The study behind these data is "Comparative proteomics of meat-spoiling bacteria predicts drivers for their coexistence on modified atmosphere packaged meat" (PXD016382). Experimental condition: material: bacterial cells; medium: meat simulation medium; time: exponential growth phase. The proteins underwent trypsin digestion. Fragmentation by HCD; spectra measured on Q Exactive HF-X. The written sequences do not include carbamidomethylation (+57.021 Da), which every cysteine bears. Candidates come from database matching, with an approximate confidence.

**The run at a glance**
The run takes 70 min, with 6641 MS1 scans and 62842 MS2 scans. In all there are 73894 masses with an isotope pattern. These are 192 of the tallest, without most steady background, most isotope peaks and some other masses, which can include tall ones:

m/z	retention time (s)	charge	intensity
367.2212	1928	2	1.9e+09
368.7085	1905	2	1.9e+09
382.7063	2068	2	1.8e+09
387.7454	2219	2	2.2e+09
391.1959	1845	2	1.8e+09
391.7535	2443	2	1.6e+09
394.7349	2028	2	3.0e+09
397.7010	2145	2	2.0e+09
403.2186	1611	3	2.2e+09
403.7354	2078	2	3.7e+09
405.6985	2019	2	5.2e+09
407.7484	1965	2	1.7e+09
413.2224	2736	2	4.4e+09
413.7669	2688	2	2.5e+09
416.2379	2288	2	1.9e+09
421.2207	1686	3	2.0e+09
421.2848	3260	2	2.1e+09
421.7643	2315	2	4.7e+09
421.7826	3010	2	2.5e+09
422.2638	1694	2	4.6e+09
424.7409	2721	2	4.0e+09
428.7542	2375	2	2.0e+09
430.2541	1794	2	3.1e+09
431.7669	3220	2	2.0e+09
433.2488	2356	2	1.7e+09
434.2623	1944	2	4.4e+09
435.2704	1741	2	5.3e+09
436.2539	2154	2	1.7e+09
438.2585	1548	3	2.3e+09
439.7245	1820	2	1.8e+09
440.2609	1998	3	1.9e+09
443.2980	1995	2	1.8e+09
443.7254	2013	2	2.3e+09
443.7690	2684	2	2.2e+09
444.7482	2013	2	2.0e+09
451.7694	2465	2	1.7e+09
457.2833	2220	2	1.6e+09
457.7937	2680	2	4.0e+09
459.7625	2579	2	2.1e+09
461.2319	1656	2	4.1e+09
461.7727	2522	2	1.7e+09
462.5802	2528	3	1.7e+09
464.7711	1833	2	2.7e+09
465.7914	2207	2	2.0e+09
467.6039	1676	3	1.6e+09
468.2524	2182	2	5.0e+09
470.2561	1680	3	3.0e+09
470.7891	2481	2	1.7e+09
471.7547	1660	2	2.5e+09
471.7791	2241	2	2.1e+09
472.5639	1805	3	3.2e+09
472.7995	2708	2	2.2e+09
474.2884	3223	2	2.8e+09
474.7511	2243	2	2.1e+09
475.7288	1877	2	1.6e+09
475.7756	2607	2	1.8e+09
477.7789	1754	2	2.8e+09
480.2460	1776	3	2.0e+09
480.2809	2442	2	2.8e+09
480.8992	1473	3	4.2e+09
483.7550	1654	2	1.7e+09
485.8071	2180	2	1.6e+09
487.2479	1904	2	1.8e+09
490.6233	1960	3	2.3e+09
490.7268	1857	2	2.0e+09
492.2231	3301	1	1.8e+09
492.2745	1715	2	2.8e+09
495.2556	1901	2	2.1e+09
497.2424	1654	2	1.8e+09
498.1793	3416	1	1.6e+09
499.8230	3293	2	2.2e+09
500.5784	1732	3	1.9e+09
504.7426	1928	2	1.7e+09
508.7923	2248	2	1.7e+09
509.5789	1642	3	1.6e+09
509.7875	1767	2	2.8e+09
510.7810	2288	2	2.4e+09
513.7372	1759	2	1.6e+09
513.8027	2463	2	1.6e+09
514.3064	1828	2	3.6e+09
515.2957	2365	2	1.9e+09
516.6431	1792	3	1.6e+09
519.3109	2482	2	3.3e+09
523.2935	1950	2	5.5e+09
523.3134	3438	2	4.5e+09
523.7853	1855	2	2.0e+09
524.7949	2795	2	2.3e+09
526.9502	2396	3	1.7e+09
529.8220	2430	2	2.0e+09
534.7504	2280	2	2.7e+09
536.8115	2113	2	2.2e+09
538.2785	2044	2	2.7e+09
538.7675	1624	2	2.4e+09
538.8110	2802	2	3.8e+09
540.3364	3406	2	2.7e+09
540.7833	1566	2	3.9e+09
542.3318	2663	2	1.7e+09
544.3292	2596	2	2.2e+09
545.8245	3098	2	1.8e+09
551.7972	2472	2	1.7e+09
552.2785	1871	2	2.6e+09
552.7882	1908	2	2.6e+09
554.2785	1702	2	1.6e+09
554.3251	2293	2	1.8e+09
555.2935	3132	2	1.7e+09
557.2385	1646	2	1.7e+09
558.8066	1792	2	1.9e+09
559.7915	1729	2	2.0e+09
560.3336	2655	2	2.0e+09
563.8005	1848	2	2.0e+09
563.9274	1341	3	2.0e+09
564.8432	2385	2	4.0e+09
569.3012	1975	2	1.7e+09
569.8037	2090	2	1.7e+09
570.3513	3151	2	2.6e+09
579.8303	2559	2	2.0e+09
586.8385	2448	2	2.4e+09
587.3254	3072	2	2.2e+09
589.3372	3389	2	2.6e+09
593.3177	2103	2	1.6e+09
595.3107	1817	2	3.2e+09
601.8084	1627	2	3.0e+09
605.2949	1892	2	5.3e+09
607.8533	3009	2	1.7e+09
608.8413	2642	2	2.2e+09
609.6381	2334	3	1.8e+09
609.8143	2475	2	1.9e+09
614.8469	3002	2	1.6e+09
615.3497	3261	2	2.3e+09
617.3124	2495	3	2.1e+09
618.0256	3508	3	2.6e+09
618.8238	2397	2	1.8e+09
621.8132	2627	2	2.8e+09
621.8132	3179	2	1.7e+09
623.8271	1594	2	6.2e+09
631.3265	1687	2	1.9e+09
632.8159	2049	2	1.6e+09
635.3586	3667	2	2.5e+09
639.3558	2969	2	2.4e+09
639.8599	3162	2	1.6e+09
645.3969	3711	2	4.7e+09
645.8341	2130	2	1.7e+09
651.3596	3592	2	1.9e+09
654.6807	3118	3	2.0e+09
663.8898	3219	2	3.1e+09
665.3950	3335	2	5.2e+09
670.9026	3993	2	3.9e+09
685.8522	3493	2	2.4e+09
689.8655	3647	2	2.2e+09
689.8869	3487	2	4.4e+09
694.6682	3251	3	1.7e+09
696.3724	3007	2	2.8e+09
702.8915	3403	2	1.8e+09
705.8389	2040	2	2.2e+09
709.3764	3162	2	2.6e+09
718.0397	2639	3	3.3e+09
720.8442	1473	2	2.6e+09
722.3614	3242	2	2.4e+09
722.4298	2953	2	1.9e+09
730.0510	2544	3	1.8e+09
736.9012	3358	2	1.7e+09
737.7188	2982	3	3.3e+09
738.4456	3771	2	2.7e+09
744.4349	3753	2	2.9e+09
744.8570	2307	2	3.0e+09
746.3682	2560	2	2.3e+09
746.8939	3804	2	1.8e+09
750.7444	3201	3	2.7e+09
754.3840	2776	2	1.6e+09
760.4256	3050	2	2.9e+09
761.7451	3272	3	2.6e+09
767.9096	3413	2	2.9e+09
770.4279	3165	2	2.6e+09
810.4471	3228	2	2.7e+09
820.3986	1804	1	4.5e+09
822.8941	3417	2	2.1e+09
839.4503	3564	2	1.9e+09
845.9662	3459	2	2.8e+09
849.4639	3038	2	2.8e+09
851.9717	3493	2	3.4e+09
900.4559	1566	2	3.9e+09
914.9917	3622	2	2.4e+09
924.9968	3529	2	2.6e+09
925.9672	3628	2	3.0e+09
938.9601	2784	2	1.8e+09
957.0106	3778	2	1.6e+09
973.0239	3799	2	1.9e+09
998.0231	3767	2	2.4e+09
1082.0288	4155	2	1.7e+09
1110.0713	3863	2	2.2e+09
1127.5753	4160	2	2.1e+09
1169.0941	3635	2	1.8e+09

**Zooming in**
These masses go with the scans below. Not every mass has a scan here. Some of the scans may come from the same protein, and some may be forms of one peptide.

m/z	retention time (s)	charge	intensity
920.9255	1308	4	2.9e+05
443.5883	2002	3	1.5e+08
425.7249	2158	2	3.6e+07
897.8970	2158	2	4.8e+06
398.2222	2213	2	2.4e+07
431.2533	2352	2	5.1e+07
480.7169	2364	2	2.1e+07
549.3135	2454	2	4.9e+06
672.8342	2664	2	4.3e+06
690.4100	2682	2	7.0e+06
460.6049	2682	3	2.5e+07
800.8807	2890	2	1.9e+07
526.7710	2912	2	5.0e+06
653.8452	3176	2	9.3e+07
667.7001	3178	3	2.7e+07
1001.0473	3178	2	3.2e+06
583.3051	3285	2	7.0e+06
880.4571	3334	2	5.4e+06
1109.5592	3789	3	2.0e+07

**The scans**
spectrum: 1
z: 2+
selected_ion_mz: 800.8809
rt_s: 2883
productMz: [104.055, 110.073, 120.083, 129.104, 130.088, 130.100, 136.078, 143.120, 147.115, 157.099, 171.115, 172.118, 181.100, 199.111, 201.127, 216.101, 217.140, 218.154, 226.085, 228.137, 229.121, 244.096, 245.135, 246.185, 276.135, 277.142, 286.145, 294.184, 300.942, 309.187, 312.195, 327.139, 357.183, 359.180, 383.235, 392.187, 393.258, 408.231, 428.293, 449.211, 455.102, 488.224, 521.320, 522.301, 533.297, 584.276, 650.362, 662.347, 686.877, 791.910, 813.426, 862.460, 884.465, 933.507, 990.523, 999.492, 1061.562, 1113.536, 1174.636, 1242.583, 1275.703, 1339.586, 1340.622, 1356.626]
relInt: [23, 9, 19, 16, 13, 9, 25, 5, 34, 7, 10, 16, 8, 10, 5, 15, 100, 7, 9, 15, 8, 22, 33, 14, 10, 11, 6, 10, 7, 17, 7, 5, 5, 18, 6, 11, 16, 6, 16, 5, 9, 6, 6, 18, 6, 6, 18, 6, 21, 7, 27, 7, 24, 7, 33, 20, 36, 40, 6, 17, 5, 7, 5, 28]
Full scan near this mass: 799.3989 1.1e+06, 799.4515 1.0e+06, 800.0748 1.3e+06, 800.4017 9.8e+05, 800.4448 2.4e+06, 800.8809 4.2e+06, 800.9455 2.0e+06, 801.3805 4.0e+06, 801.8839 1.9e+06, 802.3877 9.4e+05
Assigned peaks: 104.055 -> imm. M, 120.083 -> imm. F, 129.104 -> y1-H2O, 130.088 -> y1-NH3, 136.078 -> imm. Y, 147.115 -> y1, 216.101 -> internal-NE-CO, 217.140 -> a2, 226.085 -> internal-NE-H2O, 244.096 -> internal-NE, 245.135 -> b2, 246.185 -> y2, 357.183 -> internal-LNE, 359.180 -> b3, 393.258 -> y3, 488.224 -> b4, 522.301 -> y4, 650.362 -> y5, 813.426 -> y6, 884.465 -> y7, 999.492 -> y8, 1113.536 -> y9, 1242.583 -> y10, 1356.626 -> y11
Sequences that fit: {"MLNENDAYQEFVK": "99%"}
Probable co-eluting peptide: VGAPTIAGATVEGTVEK, 2+, precursor 800.45. Ions: 157.099 -> b2, 228.137 -> b3, 533.297 -> y5, 662.347 -> y6, 862.460 -> y8, 933.507 -> y9, 990.523 -> y10, 1061.562 -> y11, 1275.703 -> y13

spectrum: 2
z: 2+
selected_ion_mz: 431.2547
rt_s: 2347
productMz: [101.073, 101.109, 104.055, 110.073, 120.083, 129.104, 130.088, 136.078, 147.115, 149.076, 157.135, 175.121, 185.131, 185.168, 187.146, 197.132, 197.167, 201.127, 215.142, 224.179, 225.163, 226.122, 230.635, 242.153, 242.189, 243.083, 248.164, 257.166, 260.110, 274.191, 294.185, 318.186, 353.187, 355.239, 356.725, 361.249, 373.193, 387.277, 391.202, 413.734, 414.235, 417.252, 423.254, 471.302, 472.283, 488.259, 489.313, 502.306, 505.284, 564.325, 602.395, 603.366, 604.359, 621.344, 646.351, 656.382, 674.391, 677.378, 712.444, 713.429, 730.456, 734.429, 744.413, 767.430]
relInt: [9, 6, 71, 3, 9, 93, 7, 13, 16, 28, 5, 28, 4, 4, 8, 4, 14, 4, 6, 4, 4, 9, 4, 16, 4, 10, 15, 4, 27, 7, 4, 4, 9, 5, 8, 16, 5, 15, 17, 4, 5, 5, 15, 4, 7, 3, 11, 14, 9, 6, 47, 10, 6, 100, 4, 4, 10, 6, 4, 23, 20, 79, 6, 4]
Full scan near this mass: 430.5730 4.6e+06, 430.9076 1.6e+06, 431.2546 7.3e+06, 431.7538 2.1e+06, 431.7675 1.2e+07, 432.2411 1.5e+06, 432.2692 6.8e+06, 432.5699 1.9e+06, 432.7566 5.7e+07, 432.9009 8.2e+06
Assigned peaks: 101.073 -> imm. Q, 101.109 -> imm. K, 104.055 -> imm. M, 129.104 -> y1-H2O, 130.088 -> y1-NH3, 147.115 -> y1, 243.083 -> b2-NH3, 248.164 -> y2, 260.110 -> b2, 355.239 -> internal-IQL, 356.725 -> y6-H2O++, 361.249 -> y3, 373.193 -> b3, 471.302 -> y4-H2O, 472.283 -> y4-NH3, 489.313 -> y4, 602.395 -> y5, 712.444 -> y6-H2O, 713.429 -> y6-NH3, 730.456 -> y6
Sequences that fit: {"MQIQLTK": "99%"}

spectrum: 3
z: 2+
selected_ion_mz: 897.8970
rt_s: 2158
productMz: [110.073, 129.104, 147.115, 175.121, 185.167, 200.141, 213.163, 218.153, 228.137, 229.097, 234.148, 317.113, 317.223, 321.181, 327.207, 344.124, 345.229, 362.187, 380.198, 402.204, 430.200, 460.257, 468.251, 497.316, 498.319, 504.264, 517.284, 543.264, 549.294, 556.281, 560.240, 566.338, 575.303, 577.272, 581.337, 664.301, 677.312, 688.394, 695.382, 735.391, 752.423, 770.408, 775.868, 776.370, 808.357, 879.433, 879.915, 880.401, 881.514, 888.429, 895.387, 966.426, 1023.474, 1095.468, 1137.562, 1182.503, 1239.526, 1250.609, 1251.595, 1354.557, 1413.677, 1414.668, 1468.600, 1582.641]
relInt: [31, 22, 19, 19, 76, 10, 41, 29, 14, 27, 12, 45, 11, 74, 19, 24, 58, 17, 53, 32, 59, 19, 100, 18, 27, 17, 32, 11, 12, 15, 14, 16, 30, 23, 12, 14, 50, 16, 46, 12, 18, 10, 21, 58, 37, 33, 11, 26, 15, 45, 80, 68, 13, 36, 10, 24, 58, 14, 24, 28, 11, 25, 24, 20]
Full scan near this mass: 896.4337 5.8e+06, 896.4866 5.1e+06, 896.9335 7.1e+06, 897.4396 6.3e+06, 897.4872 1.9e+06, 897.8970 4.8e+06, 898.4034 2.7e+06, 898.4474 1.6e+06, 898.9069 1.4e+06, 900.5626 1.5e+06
Assigned peaks: 175.121 -> y1, 185.167 -> a2, 213.163 -> b2, 327.207 -> b3, 344.124 -> internal-NND, 345.229 -> y3, 460.257 -> y4, 517.284 -> y5, 556.281 -> b5, 677.312 -> y6, 808.357 -> y7, 895.387 -> y8, 966.426 -> y9, 1095.468 -> y10, 1182.503 -> y11, 1239.526 -> y12, 1354.557 -> y13, 1468.600 -> y14, 1582.641 -> y15
Sequences that fit: {"VINNDGSEASMCGN(deam)GLR": "90%"}

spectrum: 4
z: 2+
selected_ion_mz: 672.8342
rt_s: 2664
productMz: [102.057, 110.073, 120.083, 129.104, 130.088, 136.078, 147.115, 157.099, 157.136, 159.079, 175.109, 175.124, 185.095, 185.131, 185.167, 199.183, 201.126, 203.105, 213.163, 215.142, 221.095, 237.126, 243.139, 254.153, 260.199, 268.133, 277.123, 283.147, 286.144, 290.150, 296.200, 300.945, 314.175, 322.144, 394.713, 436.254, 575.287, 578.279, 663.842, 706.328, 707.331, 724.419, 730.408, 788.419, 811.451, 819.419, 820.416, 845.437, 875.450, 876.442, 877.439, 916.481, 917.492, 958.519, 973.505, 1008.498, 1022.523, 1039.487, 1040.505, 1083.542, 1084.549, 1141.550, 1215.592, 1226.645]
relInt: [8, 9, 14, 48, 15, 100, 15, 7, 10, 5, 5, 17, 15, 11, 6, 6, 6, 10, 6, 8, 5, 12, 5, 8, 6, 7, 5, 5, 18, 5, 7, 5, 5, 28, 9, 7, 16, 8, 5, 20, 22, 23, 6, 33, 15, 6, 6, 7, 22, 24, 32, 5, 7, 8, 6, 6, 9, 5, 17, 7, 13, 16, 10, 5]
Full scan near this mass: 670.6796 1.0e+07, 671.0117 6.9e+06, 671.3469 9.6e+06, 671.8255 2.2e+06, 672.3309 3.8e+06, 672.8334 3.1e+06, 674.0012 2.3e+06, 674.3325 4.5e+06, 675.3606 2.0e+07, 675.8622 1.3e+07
Assigned peaks: 120.083 -> imm. F, 136.078 -> imm. Y, 159.079 -> b2, 175.124 -> y1, 322.144 -> b3, 394.713 -> y7++, 578.279 -> y5, 724.419 -> y7-CH4SO, 788.419 -> y7, 811.451 -> y8-CH4SO, 875.450 -> y8, 958.519 -> y9-CH4SO, 1022.523 -> y9
Sequences that fit: {"TGYFSPLGQM(ox)AR selected as M+1": "80%", "something else": "20%"}

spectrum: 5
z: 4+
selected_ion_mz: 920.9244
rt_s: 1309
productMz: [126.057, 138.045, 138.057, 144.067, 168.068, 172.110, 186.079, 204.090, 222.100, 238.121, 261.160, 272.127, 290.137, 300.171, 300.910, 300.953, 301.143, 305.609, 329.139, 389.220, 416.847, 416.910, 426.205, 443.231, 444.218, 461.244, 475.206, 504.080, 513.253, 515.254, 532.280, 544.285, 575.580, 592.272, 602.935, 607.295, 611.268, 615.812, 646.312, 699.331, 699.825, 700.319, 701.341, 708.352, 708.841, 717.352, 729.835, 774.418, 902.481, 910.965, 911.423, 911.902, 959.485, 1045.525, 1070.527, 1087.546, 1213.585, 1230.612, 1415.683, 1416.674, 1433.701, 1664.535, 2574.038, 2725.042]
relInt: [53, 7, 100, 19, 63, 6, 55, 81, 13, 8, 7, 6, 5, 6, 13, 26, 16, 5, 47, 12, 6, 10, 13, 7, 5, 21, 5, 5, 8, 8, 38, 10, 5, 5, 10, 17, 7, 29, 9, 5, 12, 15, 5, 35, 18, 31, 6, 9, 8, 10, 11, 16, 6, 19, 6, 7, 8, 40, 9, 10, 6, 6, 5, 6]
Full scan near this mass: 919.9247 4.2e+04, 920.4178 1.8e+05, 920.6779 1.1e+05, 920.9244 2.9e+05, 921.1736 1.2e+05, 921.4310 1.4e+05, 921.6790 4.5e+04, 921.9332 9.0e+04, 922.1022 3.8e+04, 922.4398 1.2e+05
Assigned peaks: no ion series assigned
Sequences that fit: no reliable match

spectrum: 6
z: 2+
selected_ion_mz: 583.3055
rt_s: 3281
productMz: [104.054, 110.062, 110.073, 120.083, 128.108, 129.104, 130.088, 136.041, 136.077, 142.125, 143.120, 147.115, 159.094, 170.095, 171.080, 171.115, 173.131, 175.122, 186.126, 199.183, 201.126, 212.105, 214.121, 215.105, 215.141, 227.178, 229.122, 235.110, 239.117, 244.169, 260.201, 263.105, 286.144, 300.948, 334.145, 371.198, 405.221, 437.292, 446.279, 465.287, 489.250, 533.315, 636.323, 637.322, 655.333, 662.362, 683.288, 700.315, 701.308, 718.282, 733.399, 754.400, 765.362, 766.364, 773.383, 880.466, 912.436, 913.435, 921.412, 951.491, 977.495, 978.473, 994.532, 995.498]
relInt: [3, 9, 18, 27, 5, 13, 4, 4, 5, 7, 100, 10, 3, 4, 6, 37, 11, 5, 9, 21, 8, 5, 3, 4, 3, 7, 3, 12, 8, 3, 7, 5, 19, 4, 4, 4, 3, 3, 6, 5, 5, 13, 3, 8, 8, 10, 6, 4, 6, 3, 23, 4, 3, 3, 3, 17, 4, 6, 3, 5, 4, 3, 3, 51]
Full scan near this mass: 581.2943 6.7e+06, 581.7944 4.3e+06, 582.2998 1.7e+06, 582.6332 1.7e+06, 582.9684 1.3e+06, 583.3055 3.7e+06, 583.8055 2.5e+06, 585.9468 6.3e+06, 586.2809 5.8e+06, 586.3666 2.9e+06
Assigned peaks: 120.083 -> imm. F, 129.104 -> y1-H2O, 130.088 -> y1-NH3, 143.120 -> a2, 147.115 -> y1, 159.094 -> imm. W, 171.115 -> b2, 215.105 -> internal-VD, 235.110 -> internal-DF-CO, 260.201 -> y2, 263.105 -> internal-DF, 286.144 -> b3, 334.145 -> internal-DFA, 446.279 -> y3, 489.250 -> y8-H2O++, 533.315 -> y4, 662.362 -> y5, 733.399 -> y6, 880.466 -> y7, 977.495 -> y8-H2O, 978.473 -> y8-NH3, 995.498 -> y8
Sequences that fit: {"AVDFAESWLK": "99%"}

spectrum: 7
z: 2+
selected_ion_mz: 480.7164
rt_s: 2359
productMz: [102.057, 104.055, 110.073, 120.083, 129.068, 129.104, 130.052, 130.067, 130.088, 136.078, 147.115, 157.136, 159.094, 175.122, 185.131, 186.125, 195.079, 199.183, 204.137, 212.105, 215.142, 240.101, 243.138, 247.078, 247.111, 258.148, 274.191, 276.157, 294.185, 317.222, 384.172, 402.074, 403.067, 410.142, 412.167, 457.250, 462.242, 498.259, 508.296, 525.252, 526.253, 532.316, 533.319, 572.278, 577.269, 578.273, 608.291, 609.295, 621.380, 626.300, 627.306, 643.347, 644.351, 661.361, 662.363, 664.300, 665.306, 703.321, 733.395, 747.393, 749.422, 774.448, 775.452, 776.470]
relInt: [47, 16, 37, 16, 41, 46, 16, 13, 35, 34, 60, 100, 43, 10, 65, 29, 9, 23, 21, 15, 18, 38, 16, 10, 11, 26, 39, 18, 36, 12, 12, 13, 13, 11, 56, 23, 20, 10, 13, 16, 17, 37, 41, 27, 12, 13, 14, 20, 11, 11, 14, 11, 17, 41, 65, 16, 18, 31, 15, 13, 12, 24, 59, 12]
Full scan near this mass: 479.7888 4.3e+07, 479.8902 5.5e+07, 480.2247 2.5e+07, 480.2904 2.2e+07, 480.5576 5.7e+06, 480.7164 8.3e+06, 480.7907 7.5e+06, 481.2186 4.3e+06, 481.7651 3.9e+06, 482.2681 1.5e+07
Assigned peaks: 102.057 -> a1, 104.055 -> imm. M, 120.083 -> imm. F, 129.104 -> y1-H2O, 130.088 -> y1-NH3, 136.078 -> imm. Y, 147.115 -> y1, 240.101 -> b2-H2O, 294.185 -> y2, 410.142 -> internal-MDY, 457.250 -> y3, 572.278 -> y4, 703.321 -> y5
Sequences that fit: {"EQMDYFK": "99%"}
Probable co-eluting peptide: ALIEGGTLGK, 2+, precursor 479.79. Ions: 185.131 -> b2, 204.137 -> y2, 317.222 -> y3, 532.316 -> y6, 661.361 -> y7, 774.448 -> y8

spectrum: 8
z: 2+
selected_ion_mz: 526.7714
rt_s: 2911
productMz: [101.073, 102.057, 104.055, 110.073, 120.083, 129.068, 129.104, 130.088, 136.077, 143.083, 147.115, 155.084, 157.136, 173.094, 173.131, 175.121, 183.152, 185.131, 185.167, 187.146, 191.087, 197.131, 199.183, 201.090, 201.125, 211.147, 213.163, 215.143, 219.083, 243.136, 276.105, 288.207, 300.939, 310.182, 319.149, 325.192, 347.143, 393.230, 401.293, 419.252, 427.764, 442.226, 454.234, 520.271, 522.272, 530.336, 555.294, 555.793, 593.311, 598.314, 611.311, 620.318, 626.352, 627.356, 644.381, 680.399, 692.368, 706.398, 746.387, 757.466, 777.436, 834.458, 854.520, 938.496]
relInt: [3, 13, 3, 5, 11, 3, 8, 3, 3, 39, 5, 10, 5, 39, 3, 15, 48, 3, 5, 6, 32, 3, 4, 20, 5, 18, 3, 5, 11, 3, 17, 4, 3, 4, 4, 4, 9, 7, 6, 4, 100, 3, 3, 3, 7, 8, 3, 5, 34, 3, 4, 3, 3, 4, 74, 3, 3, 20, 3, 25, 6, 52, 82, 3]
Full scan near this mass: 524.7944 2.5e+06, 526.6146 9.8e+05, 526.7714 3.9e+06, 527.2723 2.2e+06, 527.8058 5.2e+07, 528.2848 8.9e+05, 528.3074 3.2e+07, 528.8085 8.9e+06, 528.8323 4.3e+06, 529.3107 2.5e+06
Assigned peaks: 102.057 -> imm. E, 104.055 -> imm. M, 120.083 -> imm. F, 175.121 -> y1, 191.087 -> a2, 219.083 -> b2, 276.105 -> b3, 319.149 -> a4, 347.143 -> b4, 393.230 -> y3, 522.272 -> y4, 593.311 -> y5, 706.398 -> y6, 777.436 -> y7, 834.458 -> y8
Sequences that fit: {"SMGAIAEAFR": "99%"}

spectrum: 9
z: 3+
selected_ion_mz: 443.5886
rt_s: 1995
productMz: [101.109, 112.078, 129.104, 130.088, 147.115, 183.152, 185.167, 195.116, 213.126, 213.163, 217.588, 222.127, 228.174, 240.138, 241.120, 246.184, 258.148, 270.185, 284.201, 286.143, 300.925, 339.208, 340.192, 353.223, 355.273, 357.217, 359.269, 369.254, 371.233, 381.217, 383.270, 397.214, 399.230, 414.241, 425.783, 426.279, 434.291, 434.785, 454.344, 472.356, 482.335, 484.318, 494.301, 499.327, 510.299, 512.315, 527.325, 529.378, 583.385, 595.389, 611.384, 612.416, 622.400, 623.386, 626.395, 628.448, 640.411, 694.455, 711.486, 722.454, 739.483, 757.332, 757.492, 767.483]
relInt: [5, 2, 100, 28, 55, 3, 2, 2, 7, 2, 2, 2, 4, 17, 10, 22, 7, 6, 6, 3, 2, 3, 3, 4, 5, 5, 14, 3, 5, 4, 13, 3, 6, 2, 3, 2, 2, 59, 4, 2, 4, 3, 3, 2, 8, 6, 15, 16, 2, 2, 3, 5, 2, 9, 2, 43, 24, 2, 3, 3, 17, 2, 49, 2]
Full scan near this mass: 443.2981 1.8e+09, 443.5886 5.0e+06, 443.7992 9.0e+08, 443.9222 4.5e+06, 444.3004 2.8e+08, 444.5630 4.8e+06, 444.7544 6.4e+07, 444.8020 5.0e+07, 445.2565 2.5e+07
Assigned peaks: no ion series assigned
Sequences that fit: none found

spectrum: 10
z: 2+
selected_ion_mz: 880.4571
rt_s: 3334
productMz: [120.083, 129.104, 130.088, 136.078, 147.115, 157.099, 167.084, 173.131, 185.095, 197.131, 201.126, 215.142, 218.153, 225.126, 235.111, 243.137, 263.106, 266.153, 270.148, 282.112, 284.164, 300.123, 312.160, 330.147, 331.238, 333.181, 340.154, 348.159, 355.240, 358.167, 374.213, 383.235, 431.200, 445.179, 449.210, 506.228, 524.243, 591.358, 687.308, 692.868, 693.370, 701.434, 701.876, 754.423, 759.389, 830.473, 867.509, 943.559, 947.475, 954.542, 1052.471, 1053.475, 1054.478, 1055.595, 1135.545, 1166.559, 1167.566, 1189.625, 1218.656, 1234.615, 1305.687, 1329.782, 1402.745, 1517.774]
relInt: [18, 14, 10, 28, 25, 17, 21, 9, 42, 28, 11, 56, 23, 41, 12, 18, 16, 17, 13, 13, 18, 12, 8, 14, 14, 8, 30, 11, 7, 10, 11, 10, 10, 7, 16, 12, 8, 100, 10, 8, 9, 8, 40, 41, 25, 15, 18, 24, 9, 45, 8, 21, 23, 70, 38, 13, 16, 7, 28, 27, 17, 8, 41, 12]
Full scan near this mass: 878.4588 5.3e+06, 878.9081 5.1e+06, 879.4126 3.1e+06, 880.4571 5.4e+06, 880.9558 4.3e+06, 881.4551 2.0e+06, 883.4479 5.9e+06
Assigned peaks: 129.104 -> y1-H2O, 130.088 -> y1-NH3, 136.078 -> imm. Y, 147.115 -> y1, 157.099 -> internal-PS-CO, 167.084 -> internal-PS-H2O, 185.095 -> internal-PS, 201.126 -> y2-NH3, 215.142 -> a2, 218.153 -> y2, 225.126 -> b2-H2O, 243.137 -> b2, 282.112 -> internal-DPS-H2O, 300.123 -> internal-DPS, 330.147 -> internal-PSY-H2O, 331.238 -> y3, 340.154 -> b3-H2O, 348.159 -> internal-PSY, 358.167 -> b3, 374.213 -> internal-LYP, 449.210 -> internal-PSYT, 524.243 -> b5-H2O, 591.358 -> y5, 687.308 -> b6-H2O, 692.868 -> y12-H2O++, 693.370 -> y12-H2O++ isotope, 701.876 -> y12++, 754.423 -> y6, 759.389 -> y13++, 867.509 -> y7, 954.542 -> y8, 1055.595 -> y9, 1218.656 -> y10, 1305.687 -> y11, 1402.745 -> y12, 1517.774 -> y13
Sequences that fit: {"ELDPSYTSLYPYLAK": "99%"}

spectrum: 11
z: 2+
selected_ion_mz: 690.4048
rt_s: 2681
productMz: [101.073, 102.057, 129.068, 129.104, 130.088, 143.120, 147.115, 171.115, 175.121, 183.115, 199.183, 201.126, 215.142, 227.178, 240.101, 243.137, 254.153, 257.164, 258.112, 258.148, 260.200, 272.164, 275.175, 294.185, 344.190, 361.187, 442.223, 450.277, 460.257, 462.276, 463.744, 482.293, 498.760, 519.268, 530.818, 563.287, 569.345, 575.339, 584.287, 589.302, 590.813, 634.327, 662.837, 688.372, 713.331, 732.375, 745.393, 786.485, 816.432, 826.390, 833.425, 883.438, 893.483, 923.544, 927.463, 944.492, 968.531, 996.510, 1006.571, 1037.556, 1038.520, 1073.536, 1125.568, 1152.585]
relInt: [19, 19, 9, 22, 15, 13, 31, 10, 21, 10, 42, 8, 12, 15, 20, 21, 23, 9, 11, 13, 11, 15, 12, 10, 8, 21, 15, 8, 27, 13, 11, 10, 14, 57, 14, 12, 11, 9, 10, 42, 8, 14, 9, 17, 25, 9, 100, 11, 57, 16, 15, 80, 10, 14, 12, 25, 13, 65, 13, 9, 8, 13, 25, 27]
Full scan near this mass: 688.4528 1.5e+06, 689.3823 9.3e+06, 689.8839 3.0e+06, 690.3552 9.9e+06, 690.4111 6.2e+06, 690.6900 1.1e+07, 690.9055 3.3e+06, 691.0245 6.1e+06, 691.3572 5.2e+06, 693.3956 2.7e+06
Assigned peaks: 101.073 -> imm. Q, 102.057 -> imm. E, 129.104 -> y1-H2O, 130.088 -> y1-NH3, 147.115 -> y1, 215.142 -> a2, 243.137 -> b2, 257.164 -> y2-H2O, 258.148 -> y2-NH3, 275.175 -> y2, 344.190 -> b3, 462.276 -> y8++, 569.345 -> y10++, 786.485 -> y7, 893.483 -> b8, 923.544 -> y8, 1006.571 -> b9
Sequences that fit: {"IETLHADLLVQK": "90%"}
Probable co-eluting peptide: RPNTDELGLEQAGVEVGER, 3+, precursor 690.36. Ions: 175.121 -> y1, 361.187 -> y3, 460.257 -> y4, 584.287 -> b5, 589.302 -> y5, 688.372 -> y6, 713.331 -> b6, 745.393 -> y7, 816.432 -> y8, 883.438 -> b8, 944.492 -> y9, 1073.536 -> y10, 1125.568 -> b10

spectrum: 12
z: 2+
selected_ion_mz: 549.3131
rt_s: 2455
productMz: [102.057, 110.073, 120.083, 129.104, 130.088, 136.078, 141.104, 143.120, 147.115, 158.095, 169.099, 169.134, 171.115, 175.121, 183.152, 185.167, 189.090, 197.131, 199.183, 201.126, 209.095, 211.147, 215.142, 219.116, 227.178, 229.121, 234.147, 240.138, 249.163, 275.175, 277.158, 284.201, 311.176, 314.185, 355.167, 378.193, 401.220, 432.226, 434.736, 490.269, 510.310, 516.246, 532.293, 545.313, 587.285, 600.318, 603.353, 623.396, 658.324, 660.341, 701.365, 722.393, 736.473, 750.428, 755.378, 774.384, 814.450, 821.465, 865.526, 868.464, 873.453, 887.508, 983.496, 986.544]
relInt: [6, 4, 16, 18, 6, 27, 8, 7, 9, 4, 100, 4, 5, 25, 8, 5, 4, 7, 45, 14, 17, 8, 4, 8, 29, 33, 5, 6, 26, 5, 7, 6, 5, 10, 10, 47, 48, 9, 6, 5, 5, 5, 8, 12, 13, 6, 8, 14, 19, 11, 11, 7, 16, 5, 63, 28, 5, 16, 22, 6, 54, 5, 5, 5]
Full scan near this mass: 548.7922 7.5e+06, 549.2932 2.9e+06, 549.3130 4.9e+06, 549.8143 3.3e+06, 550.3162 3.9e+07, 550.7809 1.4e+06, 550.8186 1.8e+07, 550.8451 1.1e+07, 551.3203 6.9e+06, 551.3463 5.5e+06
Assigned peaks: 129.104 -> y1-H2O, 130.088 -> y1-NH3, 136.078 -> imm. Y, 147.115 -> y1, 249.163 -> a2, 275.175 -> y2, 277.158 -> b2, 722.393 -> y6, 821.465 -> y7
Sequences that fit: {"YIVGNYIQK": "60%", "something else": "40%"}
Probable co-eluting peptide: IDLPAADPER, 2+, precursor 548.79. Ions: 175.121 -> y1, 229.121 -> b2, 401.220 -> y3, 516.246 -> y4, 587.285 -> y5, 658.324 -> y6, 755.378 -> y7, 868.464 -> y8, 983.496 -> y9

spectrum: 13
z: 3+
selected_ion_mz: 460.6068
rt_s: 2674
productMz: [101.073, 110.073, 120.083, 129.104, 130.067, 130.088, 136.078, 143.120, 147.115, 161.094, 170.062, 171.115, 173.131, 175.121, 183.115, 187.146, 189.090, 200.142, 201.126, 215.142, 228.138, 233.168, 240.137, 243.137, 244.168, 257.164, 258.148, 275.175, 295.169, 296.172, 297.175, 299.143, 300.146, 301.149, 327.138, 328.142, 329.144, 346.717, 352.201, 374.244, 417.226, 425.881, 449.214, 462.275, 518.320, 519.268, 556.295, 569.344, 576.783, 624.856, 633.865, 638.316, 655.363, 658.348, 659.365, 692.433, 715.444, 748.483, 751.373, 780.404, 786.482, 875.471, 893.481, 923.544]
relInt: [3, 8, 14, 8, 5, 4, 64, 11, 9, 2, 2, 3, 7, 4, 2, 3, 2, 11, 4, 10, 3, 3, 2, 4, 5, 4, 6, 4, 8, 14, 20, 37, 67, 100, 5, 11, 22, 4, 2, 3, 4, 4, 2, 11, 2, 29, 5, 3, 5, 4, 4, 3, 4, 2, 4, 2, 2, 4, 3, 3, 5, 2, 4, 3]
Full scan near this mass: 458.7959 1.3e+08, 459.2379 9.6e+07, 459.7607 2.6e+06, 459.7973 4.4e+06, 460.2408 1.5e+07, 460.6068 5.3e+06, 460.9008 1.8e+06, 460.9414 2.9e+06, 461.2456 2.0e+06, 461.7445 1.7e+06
Same neutral mass as scan 11, in a different charge state and at about the same time. Shared peaks include scan 11's b2, b8, y1, y2, y7, y8, y8++ and y10++.
Assigned peaks: 101.073 -> imm. Q, 110.073 -> imm. H, 129.104 -> y1-H2O, 130.088 -> y1-NH3, 147.115 -> y1, 215.142 -> a2, 243.137 -> b2, 244.168 -> y4++, 257.164 -> y2-H2O, 258.148 -> y2-NH3, 275.175 -> y2, 374.244 -> y3, 462.275 -> y8++, 569.344 -> y10++, 624.856 -> y11-H2O++, 633.865 -> y11++, 715.444 -> y6, 780.404 -> b7, 786.482 -> y7, 875.471 -> b8-H2O, 893.481 -> b8, 923.544 -> y8
Sequences that fit: {"IETLHADLLVQK": "90%"}

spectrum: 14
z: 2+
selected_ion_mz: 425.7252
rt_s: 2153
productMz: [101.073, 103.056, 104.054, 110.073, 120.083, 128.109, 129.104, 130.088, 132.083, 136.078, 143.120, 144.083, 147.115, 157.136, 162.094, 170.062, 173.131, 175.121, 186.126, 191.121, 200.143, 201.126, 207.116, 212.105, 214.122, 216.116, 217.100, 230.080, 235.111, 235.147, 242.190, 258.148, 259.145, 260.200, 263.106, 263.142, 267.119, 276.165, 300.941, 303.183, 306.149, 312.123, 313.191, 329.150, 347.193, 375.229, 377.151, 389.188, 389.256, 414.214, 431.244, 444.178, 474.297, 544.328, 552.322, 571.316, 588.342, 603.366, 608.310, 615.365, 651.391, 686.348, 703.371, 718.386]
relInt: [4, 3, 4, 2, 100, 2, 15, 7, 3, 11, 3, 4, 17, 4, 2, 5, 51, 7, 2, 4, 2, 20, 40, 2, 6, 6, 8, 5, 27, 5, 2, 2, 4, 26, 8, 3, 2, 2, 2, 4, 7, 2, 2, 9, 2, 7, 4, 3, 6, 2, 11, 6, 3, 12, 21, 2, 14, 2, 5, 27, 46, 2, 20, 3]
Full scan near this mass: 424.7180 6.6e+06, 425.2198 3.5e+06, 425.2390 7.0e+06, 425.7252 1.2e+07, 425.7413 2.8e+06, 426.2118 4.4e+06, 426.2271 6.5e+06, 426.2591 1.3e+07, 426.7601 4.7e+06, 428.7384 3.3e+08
Assigned peaks: 120.083 -> imm. F, 129.104 -> y1-H2O, 130.088 -> y1-NH3, 147.115 -> y1, 235.111 -> a2, 242.190 -> y2-H2O, 260.200 -> y2, 263.106 -> b2, 329.150 -> internal-DNV, 375.229 -> y3, 377.151 -> b3, 444.178 -> internal-DNVD, 474.297 -> y4, 571.316 -> y5-NH3, 588.342 -> y5, 686.348 -> y6-NH3, 703.371 -> y6
Sequences that fit: {"FDNVDIK": "99%"}
Probable co-eluting peptide: SFAIQAGR, 2+, precursor 425.24. Ions: 175.121 -> y1, 303.183 -> y3, 306.149 -> b3, 431.244 -> y4, 544.328 -> y5, 615.365 -> y6

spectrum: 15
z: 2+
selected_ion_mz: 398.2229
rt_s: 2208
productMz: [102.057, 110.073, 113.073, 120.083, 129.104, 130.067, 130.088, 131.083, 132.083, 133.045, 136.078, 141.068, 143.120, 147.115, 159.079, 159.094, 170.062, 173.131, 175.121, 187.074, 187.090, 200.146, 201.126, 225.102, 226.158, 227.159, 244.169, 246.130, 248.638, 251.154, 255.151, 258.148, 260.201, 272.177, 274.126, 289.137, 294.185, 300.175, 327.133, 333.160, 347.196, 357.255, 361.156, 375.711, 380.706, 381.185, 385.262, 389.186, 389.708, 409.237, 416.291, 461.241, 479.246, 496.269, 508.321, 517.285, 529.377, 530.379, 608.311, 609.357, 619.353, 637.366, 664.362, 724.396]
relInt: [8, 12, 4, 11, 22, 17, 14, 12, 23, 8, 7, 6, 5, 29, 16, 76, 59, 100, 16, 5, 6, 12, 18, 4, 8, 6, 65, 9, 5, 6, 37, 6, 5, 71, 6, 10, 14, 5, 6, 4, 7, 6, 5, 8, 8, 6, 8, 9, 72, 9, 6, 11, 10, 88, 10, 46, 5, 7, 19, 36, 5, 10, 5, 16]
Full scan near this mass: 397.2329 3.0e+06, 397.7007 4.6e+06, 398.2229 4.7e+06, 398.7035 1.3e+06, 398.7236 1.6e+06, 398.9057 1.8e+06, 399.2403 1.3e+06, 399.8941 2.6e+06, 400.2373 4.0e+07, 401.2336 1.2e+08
Assigned peaks: 102.057 -> imm. E, 120.083 -> imm. F, 129.104 -> y1-H2O, 130.088 -> y1-NH3, 131.083 -> a2, 141.068 -> b2-H2O, 147.115 -> y1, 159.079 -> b2, 294.185 -> y2, 389.708 -> p-NH3++, 508.321 -> y4, 619.353 -> y5-H2O, 637.366 -> y5, 724.396 -> y6
Sequences that fit: {"ASETLFK": "99%"}

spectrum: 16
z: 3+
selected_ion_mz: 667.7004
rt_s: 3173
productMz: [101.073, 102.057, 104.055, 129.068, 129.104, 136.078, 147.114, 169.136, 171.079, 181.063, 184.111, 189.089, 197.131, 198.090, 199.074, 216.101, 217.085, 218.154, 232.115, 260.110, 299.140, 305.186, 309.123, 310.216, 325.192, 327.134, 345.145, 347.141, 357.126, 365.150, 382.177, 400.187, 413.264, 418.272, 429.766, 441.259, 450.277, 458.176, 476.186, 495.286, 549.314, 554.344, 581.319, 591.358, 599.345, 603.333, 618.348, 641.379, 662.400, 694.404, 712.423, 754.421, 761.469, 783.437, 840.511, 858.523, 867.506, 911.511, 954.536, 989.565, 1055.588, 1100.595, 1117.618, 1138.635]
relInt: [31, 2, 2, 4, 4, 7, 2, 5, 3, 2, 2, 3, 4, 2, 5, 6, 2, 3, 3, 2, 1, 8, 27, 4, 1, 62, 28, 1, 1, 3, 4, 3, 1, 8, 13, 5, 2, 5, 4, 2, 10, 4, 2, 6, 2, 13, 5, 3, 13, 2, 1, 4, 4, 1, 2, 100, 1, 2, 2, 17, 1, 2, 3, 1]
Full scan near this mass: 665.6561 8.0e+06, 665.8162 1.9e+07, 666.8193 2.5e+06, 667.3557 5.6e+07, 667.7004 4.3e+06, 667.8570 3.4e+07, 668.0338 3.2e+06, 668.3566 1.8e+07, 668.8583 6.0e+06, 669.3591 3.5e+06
Relative to scan 10, the neutral mass is about 241.18 Da heavier. The peaks in common include scan 10's y1, y2, y5, y6, y7, y8 and y9. Shifted by that mass: that scan's b3 to 599.345 (b5 here).
Assigned peaks: 102.057 -> imm. E, 129.104 -> y1-H2O, 136.078 -> imm. Y, 147.114 -> y1, 218.154 -> y2, 591.358 -> y5, 599.345 -> b5, 754.421 -> y6, 783.437 -> b7, 867.506 -> y7, 954.536 -> y8, 1055.588 -> y9
Sequences that fit: {"LKELDPSYTSLYPYLAK": "90%"}

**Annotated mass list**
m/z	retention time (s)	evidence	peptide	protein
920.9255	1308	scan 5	not assigned	-
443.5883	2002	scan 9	not assigned	-
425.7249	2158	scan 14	FDNVDIK	dapF
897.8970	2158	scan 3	VINNDGSEASMCGN(deam)GLR	dapF
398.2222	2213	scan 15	ASETLFK	Tetratricopeptide repeat protein (A0AAW9K0T1)
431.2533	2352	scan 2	MQIQLTK	dapF
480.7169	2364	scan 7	EQMDYFK	dapF
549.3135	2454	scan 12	YIVGNYIQK (uncertain)	NAD(P)H-dependent oxidoreductase (A0AAW9K248), if the peptide is right
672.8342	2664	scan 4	TGYFSPLGQM(ox)AR selected as M+1 (uncertain)	Nucleotide pyrophosphohydrolase (A0AAW9KBE0), if the peptide is right
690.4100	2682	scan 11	IETLHADLLVQK	dapF
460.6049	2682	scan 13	IETLHADLLVQK	dapF
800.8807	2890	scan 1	MLNENDAYQEFVK	dapF
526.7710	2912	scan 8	SMGAIAEAFR	Aminoglycoside N(3)-acetyltransferase (A0AAW9K291)
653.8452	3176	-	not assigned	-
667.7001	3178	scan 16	LKELDPSYTSLYPYLAK	Tetratricopeptide repeat protein (A0AAW9K0T1)
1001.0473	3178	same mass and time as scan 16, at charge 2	LKELDPSYTSLYPYLAK	Tetratricopeptide repeat protein (A0AAW9K0T1)
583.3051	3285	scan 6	AVDFAESWLK	Aminoglycoside N(3)-acetyltransferase (A0AAW9K291)
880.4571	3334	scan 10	ELDPSYTSLYPYLAK	Tetratricopeptide repeat protein (A0AAW9K0T1)
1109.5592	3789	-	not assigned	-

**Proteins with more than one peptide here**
- Scans 1, 2, 3, 7, 11, 13 and 14: 6 peptides of Diaminopimelate epimerase (dapF, A0AAW9K2Y6). These scans cover residues 1-7, 72-88, 98-116 and 304-323 of its 332 residues.
- Scans 6 and 8: 2 peptides of Aminoglycoside N(3)-acetyltransferase (RAK27_07760, A0AAW9K291). These scans cover residues 111-120 and 256-265 of its 270 residues.
- Scans 10, 15 and 16: 3 peptides of Tetratricopeptide repeat protein (RAK27_17525, A0AAW9K0T1). These scans cover residues 223-246 of its 421 residues.